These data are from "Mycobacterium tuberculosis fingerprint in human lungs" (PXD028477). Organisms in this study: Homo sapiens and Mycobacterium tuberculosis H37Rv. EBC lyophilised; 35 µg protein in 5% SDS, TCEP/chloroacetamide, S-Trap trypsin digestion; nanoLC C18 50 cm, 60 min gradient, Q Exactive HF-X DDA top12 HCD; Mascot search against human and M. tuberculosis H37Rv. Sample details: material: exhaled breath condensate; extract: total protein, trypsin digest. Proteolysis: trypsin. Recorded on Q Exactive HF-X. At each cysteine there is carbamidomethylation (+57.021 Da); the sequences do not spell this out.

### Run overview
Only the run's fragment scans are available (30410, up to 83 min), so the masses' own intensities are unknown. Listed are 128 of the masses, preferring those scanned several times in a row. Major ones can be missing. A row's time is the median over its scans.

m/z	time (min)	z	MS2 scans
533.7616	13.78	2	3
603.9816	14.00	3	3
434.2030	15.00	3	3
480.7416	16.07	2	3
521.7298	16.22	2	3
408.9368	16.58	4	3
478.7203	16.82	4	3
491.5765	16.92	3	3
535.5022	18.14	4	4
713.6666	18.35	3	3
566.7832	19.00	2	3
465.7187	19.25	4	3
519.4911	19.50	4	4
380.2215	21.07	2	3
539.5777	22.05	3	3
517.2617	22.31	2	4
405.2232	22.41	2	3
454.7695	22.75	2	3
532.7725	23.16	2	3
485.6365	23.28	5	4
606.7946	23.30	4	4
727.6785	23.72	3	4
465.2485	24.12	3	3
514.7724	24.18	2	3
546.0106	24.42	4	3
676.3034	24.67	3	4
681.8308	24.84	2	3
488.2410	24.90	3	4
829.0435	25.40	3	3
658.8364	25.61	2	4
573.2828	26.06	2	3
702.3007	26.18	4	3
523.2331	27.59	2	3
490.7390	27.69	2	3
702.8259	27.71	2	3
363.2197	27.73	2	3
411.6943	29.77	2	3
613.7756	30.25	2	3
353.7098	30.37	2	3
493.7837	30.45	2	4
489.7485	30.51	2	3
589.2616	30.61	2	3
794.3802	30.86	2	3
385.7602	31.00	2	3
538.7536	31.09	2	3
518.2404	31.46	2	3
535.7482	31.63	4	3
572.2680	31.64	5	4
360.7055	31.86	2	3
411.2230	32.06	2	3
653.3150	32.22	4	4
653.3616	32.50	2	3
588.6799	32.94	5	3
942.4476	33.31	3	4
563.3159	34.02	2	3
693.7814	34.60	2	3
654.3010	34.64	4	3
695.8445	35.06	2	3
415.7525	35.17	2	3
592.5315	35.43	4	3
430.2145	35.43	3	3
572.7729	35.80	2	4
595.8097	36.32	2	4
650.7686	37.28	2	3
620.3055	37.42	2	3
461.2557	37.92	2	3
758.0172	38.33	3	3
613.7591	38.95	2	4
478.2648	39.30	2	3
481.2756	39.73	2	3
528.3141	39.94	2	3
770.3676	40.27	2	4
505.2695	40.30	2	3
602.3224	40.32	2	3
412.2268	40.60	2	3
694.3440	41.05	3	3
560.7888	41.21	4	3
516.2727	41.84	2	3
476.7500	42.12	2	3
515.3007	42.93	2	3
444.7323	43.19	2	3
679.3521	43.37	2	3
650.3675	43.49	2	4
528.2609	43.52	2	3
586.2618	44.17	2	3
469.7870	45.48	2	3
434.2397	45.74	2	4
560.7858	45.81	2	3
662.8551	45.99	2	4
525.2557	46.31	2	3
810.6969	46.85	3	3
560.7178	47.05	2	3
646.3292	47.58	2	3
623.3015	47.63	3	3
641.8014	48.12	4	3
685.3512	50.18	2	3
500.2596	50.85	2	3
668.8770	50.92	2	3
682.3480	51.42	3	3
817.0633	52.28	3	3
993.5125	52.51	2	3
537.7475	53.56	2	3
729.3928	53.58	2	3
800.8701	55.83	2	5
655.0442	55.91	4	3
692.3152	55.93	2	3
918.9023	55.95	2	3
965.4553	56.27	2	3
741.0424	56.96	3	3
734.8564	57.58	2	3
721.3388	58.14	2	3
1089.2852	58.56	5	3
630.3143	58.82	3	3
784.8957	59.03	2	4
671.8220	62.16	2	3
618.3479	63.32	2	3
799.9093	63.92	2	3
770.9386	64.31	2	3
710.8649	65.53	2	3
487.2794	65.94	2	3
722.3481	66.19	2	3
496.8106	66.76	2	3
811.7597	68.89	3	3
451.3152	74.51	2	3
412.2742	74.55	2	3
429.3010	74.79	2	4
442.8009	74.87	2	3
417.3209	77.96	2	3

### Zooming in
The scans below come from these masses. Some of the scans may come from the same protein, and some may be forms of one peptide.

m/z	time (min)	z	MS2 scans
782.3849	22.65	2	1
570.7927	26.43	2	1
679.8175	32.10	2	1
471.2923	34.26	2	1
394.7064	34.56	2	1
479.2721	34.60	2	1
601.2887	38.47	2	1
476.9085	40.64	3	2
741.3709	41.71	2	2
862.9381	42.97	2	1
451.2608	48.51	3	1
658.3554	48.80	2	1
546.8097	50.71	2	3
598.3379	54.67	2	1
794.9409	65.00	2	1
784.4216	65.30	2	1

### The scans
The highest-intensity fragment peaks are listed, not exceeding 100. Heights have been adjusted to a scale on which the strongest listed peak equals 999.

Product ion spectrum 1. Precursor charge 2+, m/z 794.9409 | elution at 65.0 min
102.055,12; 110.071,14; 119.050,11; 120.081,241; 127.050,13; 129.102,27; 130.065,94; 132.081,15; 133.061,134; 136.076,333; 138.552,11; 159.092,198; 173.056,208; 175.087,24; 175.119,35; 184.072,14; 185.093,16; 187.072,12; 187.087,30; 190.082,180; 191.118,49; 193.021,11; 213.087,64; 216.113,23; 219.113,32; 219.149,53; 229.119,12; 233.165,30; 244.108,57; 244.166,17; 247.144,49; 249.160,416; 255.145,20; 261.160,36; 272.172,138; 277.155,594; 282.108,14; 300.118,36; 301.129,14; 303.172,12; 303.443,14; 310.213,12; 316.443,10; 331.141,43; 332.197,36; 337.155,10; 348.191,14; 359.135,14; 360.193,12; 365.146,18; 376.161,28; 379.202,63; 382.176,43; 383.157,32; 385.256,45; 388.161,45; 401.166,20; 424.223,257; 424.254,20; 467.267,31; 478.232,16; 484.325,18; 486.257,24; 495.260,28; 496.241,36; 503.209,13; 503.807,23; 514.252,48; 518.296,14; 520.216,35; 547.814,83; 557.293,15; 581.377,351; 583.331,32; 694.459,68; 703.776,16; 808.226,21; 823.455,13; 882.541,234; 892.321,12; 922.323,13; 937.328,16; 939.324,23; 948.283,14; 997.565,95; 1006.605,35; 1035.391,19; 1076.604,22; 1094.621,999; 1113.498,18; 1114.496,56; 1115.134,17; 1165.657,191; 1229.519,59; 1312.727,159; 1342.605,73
Annotation:
- y1 +R, 175.119
- y2 +P, 272.172
- y3 +I, 385.256
- y4 +V, 484.325
- y5 +P, 581.377
- y6 +L, 694.459
- y8 +ST, 882.541
- y9 +D, 997.565
- y10 +P, 1094.621
- y10²⁺, 547.814
- y11 +A, 1165.657
- y11²⁺, 583.331
- y12 +F, 1312.727
- b2 +YL, 277.155
- b3 +F, 424.223
- b4 +A, 495.260
- y2-NH3, 255.145
- y10-H2O, 1076.604
- a2, 249.160
- a4, 467.267
- int(PD-CO), 185.093
- int(FA-CO), 191.118
- int(PD), 213.087
- int(FA), 219.113
- int(LF-CO), 233.165
- int(LF), 261.160
- int(PDS-H2O), 282.108
- int(PDS), 300.118
- int(LPV), 310.213
- int(LFA), 332.197
- int(PDST), 401.166
- int(PDSTL), 514.252
- imm F, 120.081
- imm Y, 136.076
Proposed peptide: YLFAPDSTLPVIPR (confidence 0.99)
From: Probable acyl-CoA dehydrogenase FadE4 (fadE4, P96414)

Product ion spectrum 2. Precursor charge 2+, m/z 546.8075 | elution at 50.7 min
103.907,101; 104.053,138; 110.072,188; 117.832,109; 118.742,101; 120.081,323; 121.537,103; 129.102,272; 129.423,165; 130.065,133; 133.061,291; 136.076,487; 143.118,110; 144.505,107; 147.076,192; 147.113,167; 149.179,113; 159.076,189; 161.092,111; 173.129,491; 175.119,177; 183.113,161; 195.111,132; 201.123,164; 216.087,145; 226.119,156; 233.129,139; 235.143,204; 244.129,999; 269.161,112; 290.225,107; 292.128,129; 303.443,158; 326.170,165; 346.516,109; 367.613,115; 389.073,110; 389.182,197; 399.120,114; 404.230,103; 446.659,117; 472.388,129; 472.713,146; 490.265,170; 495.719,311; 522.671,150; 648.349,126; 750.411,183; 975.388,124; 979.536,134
Annotation: no assignments
Proposed peptide: no peptide assigned

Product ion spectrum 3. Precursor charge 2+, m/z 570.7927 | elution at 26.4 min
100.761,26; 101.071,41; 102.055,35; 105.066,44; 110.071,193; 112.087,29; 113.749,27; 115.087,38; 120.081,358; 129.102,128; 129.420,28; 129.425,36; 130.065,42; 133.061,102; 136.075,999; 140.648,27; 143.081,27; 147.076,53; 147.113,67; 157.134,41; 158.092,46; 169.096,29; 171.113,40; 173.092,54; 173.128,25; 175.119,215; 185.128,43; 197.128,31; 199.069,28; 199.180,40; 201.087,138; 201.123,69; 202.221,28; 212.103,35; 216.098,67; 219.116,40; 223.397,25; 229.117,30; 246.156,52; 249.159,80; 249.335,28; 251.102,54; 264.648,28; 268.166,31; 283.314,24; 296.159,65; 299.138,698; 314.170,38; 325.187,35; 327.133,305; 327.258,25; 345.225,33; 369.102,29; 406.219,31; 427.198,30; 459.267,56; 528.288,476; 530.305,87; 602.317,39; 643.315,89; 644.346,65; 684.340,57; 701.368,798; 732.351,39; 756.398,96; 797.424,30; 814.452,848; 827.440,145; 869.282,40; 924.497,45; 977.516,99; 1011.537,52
Annotation:
- y1 +R, 175.119
- y2 +A, 246.156
- y3 +V, 345.225
- y4 +N, 459.267
- y5 +A, 530.305
- y6 +N, 644.346
- y7 +G, 701.368
- y8 +I, 814.452
- y9 +Y, 977.516
- b2 +YY, 327.133
- y1-NH3, 158.092
- y7-NH3, 684.340
- y8-NH3, 797.424
- a2, 299.138
- int(IG), 171.113
- imm R-NH3, 112.087
- imm Y, 136.075
Proposed peptide: YYIGNANVAR (confidence 0.99)
From: Probable acyl-CoA dehydrogenase FadE4 (fadE4, P96414)

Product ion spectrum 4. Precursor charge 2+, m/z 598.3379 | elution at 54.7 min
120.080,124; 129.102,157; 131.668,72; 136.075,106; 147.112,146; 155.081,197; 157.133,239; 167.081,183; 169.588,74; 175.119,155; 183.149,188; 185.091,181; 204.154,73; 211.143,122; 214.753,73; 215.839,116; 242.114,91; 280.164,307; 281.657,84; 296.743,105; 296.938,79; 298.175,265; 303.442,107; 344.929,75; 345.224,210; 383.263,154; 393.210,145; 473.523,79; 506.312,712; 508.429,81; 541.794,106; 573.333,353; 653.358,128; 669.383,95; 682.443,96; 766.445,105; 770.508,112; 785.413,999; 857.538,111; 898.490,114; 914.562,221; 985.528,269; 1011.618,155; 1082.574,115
Annotation:
- y1 +R, 175.119
- y3 +GI, 345.224
- y5 +LD, 573.333
- y7 +PD, 785.413
- y7²⁺, 393.210
- y8 +L, 898.490
- y9 +S, 985.528
- y10 +P, 1082.574
- y10²⁺, 541.794
- b2 +IP, 211.143
- b3 +S, 298.175
- b3-H2O, 280.164
- a2, 183.149
- int(PS-H2O), 167.081
- int(PS), 185.091
Proposed peptide: IPSLPDLDGIR (confidence 0.99)
From: Ferredoxin reductase (Rv0688, P95034)

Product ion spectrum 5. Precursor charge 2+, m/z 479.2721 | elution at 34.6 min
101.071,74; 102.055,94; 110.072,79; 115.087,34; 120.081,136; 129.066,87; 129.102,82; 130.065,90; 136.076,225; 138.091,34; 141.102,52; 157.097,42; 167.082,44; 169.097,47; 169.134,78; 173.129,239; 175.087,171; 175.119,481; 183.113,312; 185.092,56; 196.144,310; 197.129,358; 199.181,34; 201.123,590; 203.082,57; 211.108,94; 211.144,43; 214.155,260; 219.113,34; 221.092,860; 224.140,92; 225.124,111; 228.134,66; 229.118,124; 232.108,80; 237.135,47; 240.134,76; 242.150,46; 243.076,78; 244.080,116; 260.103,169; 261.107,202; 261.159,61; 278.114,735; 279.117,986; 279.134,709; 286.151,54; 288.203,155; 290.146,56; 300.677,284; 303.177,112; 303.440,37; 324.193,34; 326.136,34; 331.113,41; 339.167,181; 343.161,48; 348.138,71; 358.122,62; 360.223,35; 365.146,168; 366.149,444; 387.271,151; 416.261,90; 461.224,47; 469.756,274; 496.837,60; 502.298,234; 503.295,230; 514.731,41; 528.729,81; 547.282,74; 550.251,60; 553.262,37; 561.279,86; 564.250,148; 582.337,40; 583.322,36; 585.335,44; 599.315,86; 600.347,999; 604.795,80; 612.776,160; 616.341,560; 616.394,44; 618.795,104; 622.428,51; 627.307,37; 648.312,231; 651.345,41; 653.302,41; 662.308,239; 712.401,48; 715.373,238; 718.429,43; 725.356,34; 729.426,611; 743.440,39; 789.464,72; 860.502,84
Annotation:
- y1 +R, 175.119
- y2 +I, 288.203
- y3 +V, 387.271
- y4 +D, 502.298
- y5 +N, 616.341
- y6 +L, 729.426
- b2 +EV, 229.118
- y5-NH3, 599.315
- y6-NH3, 712.401
- b2-H2O, 211.108
- b3-H2O, 324.193
- b5-H2O, 553.262
- a1, 102.055
- a2, 201.123
- int(LND), 343.161
Proposed peptide: EVLNDVIR (confidence 0.99)
From: Sensor-type histidine kinase PrrB (prrB, P9WGK7)

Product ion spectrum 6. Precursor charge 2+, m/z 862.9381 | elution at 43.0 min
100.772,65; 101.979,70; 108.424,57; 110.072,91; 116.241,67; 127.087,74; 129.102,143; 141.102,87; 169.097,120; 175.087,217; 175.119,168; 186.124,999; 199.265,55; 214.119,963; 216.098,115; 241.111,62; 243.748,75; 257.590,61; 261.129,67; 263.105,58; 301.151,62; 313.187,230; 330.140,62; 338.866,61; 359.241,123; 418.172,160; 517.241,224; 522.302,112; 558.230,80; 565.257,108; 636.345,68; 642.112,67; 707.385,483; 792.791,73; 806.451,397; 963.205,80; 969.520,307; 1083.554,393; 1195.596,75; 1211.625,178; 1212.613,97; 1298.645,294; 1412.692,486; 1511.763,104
Annotation:
- y1 +R, 175.119
- y3 +AL, 359.241
- y4 +Y, 522.302
- y5 +N, 636.345
- y6 +A, 707.385
- y7 +V, 806.451
- y8 +Y, 969.520
- y9 +N, 1083.554
- y10 +Q, 1211.625
- y11 +S, 1298.645
- y12 +N, 1412.692
- y13 +V, 1511.763
- b2 +NV, 214.119
- b3 +V, 313.187
- a2, 186.124
- int(SQ), 216.098
- int(VNS), 301.151
- int(NSQ), 330.140
Proposed peptide: NVVNSQNYVANYALR (confidence 0.99)
From: Probable acyl-CoA dehydrogenase FadE4 (fadE4, P96414)

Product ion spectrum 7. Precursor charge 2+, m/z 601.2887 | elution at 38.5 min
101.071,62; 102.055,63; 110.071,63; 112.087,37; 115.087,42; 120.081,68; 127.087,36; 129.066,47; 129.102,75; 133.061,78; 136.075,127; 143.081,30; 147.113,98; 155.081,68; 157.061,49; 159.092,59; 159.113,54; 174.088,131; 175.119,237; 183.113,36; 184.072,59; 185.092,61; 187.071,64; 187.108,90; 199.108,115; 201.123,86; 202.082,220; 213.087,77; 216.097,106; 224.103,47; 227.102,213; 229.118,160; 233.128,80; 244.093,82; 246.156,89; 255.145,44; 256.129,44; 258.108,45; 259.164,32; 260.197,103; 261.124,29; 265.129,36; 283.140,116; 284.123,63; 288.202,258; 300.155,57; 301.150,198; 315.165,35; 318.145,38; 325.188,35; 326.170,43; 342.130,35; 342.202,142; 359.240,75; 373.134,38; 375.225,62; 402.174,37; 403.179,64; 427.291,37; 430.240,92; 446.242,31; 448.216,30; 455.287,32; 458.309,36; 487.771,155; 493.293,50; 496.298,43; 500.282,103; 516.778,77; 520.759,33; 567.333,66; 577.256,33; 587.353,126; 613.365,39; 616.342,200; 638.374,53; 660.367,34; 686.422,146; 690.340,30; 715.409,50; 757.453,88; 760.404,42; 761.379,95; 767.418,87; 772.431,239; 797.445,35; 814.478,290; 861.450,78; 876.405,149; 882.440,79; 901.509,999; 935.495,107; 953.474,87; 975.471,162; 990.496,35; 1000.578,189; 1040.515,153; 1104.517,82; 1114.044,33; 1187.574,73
Annotation:
- y1 +R, 175.119
- y4 +ASD, 448.216
- y5 +E, 577.256
- y6 +I, 690.340
- y7 +A, 761.379
- y8 +D, 876.405
- y9 +V, 975.471
- y10 +E, 1104.517
- b2 +PE, 227.102
- b3 +V, 326.170
- a2, 199.108
- imm E, 102.055
- imm R-NH3, 112.087
Proposed peptide: PEVDAIEASDR (confidence 0.90)
From: Possible transmembrane cation transporter (Rv3200c, O53346)

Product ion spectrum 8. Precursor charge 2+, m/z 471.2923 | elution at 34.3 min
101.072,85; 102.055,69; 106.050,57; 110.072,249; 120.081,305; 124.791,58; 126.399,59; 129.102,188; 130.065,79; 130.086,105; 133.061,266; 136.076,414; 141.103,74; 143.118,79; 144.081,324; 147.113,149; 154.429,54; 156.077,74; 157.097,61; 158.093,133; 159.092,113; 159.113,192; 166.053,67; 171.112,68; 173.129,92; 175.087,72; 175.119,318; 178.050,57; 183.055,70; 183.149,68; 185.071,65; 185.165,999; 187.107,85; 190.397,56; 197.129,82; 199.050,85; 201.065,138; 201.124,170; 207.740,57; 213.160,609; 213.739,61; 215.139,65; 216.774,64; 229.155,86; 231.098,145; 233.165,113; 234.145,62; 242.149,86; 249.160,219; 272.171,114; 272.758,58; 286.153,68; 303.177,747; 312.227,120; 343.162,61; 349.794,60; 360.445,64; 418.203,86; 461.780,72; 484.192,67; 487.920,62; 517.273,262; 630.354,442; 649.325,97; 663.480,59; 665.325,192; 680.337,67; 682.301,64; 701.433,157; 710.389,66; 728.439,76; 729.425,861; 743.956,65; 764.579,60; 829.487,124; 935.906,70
Annotation:
- y1 +R, 175.119
- y2 +Q, 303.177
- y3 +D, 418.203
- y4 +V, 517.273
- y5 +L, 630.354
- y6 +V, 729.425
- b2 +LV, 213.160
- b3 +V, 312.227
- y1-NH3, 158.093
- y2-NH3, 286.153
- a2, 185.165
- int(VDQ), 343.162
- imm Q, 101.072
Proposed peptide: LVVLVDQR (confidence 0.99)
From: Uncharacterized NTE family protein Rv2565 (Rv2565, P9WIY7) (or a close relative)

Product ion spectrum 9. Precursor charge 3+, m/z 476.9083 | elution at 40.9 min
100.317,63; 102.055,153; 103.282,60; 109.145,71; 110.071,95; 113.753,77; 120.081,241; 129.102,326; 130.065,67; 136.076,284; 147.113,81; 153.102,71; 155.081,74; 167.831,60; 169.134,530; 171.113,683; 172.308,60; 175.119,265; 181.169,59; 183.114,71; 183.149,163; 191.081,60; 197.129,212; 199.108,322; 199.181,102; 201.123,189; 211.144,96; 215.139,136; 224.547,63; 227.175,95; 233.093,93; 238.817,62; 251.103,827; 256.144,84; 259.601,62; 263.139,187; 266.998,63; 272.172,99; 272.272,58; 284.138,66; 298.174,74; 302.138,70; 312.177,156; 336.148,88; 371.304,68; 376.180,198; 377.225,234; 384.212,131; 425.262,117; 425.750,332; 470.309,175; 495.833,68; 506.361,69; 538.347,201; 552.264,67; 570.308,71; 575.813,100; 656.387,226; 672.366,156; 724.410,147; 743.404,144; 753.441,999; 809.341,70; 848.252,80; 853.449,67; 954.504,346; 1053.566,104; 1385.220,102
Annotation:
- y1 +R, 175.119
- y2 +H, 312.177
- y3 +L, 425.262
- y4 +I, 538.347
- y6 +AD, 724.410
- y7 +E, 853.449
- y8 +T, 954.504
- y9 +V, 1053.566
- y10²⁺ +P, 575.813
- y10³⁺, 384.212
- a2, 251.103
- int(PVT), 298.174
- imm E, 102.055
- imm H, 110.071
- imm Y, 136.076
Proposed peptide: DYPVTEADILHR (confidence 0.99)
From: Probable acyl-CoA dehydrogenase FadE4 (fadE4, P96414)

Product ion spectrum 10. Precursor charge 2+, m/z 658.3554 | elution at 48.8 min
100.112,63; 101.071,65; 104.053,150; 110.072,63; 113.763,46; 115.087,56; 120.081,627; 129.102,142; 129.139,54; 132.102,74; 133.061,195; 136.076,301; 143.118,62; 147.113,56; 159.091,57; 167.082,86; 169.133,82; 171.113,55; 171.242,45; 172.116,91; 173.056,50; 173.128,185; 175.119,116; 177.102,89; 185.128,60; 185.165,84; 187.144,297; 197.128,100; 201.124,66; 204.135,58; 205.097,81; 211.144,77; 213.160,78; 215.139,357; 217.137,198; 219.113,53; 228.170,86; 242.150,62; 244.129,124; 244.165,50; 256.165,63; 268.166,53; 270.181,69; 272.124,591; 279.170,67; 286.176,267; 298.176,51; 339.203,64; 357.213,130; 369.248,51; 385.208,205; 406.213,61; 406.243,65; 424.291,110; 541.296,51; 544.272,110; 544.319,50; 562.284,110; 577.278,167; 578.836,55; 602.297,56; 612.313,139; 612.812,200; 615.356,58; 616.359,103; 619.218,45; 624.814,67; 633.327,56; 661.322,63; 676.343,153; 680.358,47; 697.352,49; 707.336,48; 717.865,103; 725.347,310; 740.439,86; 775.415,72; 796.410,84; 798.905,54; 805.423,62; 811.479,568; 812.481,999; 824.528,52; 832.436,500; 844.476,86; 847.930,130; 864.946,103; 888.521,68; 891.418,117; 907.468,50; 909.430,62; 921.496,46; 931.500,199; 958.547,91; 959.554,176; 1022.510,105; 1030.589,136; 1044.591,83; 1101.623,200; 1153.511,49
Annotation:
- y1 +K, 147.113
- y2 +G, 204.135
- y4 +MA, 406.213
- y7 +GGG, 577.278
- y8 +V, 676.343
- y9 +V, 775.415
- y10 +G, 832.436
- y11 +V, 931.500
- y12 +L, 1044.591
- b2 +DG, 173.056
- b3 +V, 272.124
- b4 +L, 385.208
- b6 +VG, 541.296
- y1-H2O, 129.102
- a3, 244.129
- imm M, 104.053
Proposed peptide: DGVLVGVVGGGMAGK (confidence 0.99)
From: Ferredoxin reductase (Rv0688, P95034)
Likely co-fragmented peptide: TLAAFPVAAAQVR [z=2] - y1 175.119, b2 215.139, b3 286.176, b4 357.213, y5 544.319, y6 615.356, y8 811.479, y9 958.547

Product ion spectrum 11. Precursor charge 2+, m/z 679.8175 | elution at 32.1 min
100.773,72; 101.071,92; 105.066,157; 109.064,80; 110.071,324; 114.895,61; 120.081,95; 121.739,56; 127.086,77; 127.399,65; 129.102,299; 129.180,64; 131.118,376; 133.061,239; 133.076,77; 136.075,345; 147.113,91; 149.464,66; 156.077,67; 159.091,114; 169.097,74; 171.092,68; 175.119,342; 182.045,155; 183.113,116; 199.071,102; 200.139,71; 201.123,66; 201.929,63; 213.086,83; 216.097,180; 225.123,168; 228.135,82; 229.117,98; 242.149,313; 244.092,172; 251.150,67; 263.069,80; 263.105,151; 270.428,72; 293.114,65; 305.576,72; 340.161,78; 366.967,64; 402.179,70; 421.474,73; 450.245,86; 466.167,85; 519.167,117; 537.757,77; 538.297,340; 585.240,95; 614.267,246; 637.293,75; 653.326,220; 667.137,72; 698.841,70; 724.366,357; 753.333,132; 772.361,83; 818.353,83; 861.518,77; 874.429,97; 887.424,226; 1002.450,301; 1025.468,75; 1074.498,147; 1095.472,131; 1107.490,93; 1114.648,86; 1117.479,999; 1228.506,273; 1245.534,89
Annotation:
- y1 +R, 175.119
- y4 +TYV, 538.297
- y5 +D, 653.326
- y6 +A, 724.366
- y7 +Y, 887.424
- y8 +D, 1002.450
- y9 +D, 1117.479
- y10 +Q, 1245.534
- b2 +LQ, 242.149
- y10-NH3, 1228.506
- y10-H2O²⁺, 614.267
- b2-NH3, 225.123
- int(QD-CO), 216.097
- int(QD), 244.092
- imm Q, 101.071
- imm Y, 136.075
Proposed peptide: LQDDYADTYVR (confidence 0.99)
From: Sensor-type histidine kinase PrrB (prrB, P9WGK7)

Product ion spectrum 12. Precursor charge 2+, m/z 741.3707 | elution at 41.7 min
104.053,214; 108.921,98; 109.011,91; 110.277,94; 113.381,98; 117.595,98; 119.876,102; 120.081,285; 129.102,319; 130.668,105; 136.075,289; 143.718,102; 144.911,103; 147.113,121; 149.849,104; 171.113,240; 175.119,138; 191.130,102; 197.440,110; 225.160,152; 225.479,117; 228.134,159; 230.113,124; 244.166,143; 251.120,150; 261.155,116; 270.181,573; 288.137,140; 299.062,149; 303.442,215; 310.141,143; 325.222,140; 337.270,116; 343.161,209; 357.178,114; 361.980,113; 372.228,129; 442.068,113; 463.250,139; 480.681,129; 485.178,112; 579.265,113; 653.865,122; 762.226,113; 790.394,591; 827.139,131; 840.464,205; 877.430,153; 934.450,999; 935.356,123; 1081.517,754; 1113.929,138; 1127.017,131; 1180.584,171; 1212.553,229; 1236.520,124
Annotation:
- y1 +K, 147.113
- y3 +GG, 261.155
- y5 +TT, 463.250
- y8 +PET, 790.394
- y9 +S, 877.430
- y10 +G, 934.450
- y11 +F, 1081.517
- y12 +M, 1212.553
- b2 +IG, 171.113
- b3 +V, 270.181
- y1-H2O, 129.102
- int(GVM), 288.137
- imm M, 104.053
- imm F, 120.081
Proposed peptide: IGVMFGSPETTTGGK (confidence 0.99)
From: Protein RecA (recA, P9WHJ3)

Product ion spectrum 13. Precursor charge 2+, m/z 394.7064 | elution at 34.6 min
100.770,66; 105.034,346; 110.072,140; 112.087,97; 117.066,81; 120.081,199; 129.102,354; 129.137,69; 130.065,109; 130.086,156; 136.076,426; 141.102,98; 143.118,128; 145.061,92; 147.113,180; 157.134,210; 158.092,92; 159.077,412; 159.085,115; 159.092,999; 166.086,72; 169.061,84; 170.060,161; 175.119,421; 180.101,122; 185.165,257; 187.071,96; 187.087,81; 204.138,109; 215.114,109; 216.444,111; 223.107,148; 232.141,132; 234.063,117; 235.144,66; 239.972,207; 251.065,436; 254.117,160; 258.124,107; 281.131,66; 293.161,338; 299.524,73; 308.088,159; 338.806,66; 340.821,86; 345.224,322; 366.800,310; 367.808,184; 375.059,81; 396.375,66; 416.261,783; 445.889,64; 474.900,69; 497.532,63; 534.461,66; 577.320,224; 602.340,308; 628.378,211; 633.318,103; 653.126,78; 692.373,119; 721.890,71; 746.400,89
Annotation:
- y1 +R, 175.119
- y2 +G, 232.141
- y3 +L, 345.224
- y4 +A, 416.261
- y5 +W, 602.340
- b2 +DA, 187.071
- y1-NH3, 158.092
- y2-NH3, 215.114
- y5-NH3²⁺, 293.161
- b2-H2O, 169.061
- a2, 159.077
- imm R-NH3, 112.087
- imm W, 159.092
Proposed peptide: DAWALGR (confidence 0.98)
From: 1,4-alpha-glucan branching enzyme GlgB (glgB, P9WN45)

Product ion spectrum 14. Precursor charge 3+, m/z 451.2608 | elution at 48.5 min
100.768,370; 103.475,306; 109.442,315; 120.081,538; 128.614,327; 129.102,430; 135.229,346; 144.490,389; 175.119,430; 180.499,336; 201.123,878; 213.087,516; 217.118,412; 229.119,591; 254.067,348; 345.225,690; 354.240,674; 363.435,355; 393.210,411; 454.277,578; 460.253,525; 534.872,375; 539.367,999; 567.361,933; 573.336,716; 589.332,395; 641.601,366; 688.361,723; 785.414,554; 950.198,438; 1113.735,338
Compared with scan 4, this peptide measures about 156.10 Da heavier. The peaks in common include scan 4's y1, y3, y5, y7 and y7²⁺. Moved by the same mass: that scan's b3 to 454.277 (b4 here).
Annotation:
- y1 +R, 175.119
- y3 +GI, 345.225
- y4 +D, 460.253
- y5 +L, 573.336
- y6 +D, 688.361
- y7 +P, 785.414
- y7²⁺, 393.210
- b4, 454.277
- b5 +L, 567.361
- b11²⁺, 589.332
- a5, 539.367
Proposed peptide: RIPSLPDLDGIR (confidence 0.99)
From: Ferredoxin reductase (Rv0688, P95034)

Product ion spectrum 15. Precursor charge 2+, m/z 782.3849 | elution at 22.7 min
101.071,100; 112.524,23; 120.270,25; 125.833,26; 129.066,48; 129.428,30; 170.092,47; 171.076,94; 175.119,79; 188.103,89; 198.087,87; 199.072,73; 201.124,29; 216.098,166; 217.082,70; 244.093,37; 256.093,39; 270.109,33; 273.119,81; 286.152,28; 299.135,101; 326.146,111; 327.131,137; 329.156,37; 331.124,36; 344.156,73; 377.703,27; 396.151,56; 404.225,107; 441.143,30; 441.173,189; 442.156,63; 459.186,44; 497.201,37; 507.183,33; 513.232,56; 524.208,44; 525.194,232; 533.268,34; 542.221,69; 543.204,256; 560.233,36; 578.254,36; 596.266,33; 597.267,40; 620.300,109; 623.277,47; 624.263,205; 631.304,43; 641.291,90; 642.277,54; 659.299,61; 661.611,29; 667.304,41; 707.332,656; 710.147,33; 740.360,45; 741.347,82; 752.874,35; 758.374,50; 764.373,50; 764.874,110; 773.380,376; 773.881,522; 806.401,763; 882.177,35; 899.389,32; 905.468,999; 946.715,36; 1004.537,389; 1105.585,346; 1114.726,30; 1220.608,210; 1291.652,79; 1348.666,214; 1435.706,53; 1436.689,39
Annotation:
- y1 +R, 175.119
- y4 +TAG, 404.225
- y5 +E, 533.268
- y6 +S, 620.300
- y7 +S, 707.332
- y8 +V, 806.401
- y9 +V, 905.468
- y10 +V, 1004.537
- y11 +T, 1105.585
- y12 +D, 1220.608
- y13 +A, 1291.652
- y14 +G, 1348.666
- y15 +S, 1435.706
- b2 +QS, 216.098
- b3 +G, 273.119
- b4 +A, 344.156
- b5 +D, 459.186
- b6 +T, 560.233
- b7 +V, 659.299
- b8 +V, 758.374
- y3-NH3, 286.152
- b2-H2O, 198.087
- b2-NH3, 199.072
- b3-NH3, 256.093
- b4-H2O, 326.146
- b4-NH3, 327.131
- b5-H2O, 441.173
- b5-NH3, 442.156
- b6-H2O, 542.221
- b6-NH3, 543.204
- b7-H2O, 641.291
- b7-NH3, 642.277
- b8-H2O, 740.360
- b8-NH3, 741.347
- a1, 101.071
- a2, 188.103
- a7, 631.304
- p-H2O²⁺, 773.380
- int(GA), 129.066
- int(TV), 201.124
- int(DT), 217.082
- int(GAD), 244.093
- int(SGAD), 331.124
- p-H2O²⁺ isotope, 773.881
Proposed peptide: QSGADTVVVSSETAGR (confidence 0.99)
From: Possible transmembrane cation transporter (Rv3200c, O53346)

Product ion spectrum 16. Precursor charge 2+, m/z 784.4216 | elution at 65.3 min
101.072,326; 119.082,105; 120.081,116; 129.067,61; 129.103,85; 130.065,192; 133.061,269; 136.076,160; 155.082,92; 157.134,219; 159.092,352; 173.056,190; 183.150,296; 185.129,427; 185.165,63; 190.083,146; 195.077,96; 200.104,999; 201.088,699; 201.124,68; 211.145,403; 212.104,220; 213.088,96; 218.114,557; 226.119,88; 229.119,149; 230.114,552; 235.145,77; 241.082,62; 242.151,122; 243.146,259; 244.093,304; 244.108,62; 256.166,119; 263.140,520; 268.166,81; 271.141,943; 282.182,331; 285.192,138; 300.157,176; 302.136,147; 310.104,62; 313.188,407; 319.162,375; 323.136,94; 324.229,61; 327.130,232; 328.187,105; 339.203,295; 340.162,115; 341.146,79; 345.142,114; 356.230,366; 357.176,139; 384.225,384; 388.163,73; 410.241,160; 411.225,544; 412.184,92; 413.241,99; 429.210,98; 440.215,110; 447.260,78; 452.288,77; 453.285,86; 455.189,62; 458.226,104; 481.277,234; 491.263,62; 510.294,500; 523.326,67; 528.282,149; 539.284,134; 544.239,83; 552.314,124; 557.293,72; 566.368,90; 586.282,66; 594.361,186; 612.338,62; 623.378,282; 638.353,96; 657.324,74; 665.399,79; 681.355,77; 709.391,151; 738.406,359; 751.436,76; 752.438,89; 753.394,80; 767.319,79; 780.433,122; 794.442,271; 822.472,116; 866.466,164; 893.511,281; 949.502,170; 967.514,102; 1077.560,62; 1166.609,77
Annotation:
- y2 +QA, 218.114
- y3 +T, 319.162
- b2 +IA, 185.129
- b3 +A, 256.166
- b4 +G, 313.188
- b5 +A, 384.225
- b6 +P, 481.277
- b7 +I, 594.361
- b8 +A, 665.399
- b9 +E, 794.442
- b10 +V, 893.511
- y2-H2O, 200.104
- y2-NH3, 201.088
- y3-NH3, 302.136
- y4-H2O, 429.210
- y5-H2O, 544.239
- y6-H2O, 657.324
- y11-H2O, 1166.609
- a2, 157.134
- a4, 285.192
- a5, 356.230
- a6, 453.285
- a7, 566.368
- int(GAP), 226.119
- int(AAGA), 271.141
- int(API), 282.182
- int(AEV), 300.157
- int(DQT-H2O), 327.130
- int(VLD), 328.187
- int(GAPI), 339.203
- int(DQT), 345.142
- int(LDQ), 357.176
- int(PIAE), 411.225
- int(IAEV), 413.241
- int(LDQT), 458.226
- int(PIAEV), 510.294
- int(PIAEVL), 623.378
- imm Q, 101.072
Proposed peptide: IAAGAPIAEVLDQTQA (confidence 0.99)
From: Ferredoxin reductase (Rv0688, P95034)

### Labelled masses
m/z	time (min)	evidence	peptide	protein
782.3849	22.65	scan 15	QSGADTVVVSSETAGR	Possible transmembrane cation transporter (O53346)
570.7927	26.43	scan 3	YYIGNANVAR	fadE4
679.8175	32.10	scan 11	LQDDYADTYVR	prrB
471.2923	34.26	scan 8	LVVLVDQR	Rv2565 (or a close relative)
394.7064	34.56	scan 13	DAWALGR	glgB
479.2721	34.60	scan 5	EVLNDVIR	prrB
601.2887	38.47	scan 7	PEVDAIEASDR	Possible transmembrane cation transporter (O53346)
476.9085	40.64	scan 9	DYPVTEADILHR	fadE4
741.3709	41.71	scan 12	IGVMFGSPETTTGGK	recA
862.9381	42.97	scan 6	NVVNSQNYVANYALR	fadE4
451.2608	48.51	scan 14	RIPSLPDLDGIR	Ferredoxin reductase (P95034)
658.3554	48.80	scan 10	DGVLVGVVGGGMAGK	Ferredoxin reductase (P95034)
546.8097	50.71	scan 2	unassigned	-
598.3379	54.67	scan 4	IPSLPDLDGIR	Ferredoxin reductase (P95034)
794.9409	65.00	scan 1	YLFAPDSTLPVIPR	fadE4
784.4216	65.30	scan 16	IAAGAPIAEVLDQTQA	Ferredoxin reductase (P95034)

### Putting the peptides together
- Scans 1, 3, 6 and 9: 4 peptides of Probable acyl-CoA dehydrogenase FadE4 (fadE4, P96414). These scans cover residues 164-173, 207-233 and 390-403 of its 568 residues.
- Scans 4, 10, 14 and 16: 4 peptides of Ferredoxin reductase (Rv0688, P95034). These scans cover residues 125-136, 369-383 and 391-406 of its 406 residues.
- Scans 5 and 11: 2 peptides of Sensor-type histidine kinase PrrB (prrB, P9WGK7). These scans cover residues 101-111 and 268-275 of its 446 residues.
- Scans 7 and 15: 2 peptides of Possible transmembrane cation transporter (Rv3200c, O53346). These scans cover residues 258-273 and 336-346 of its 355 residues.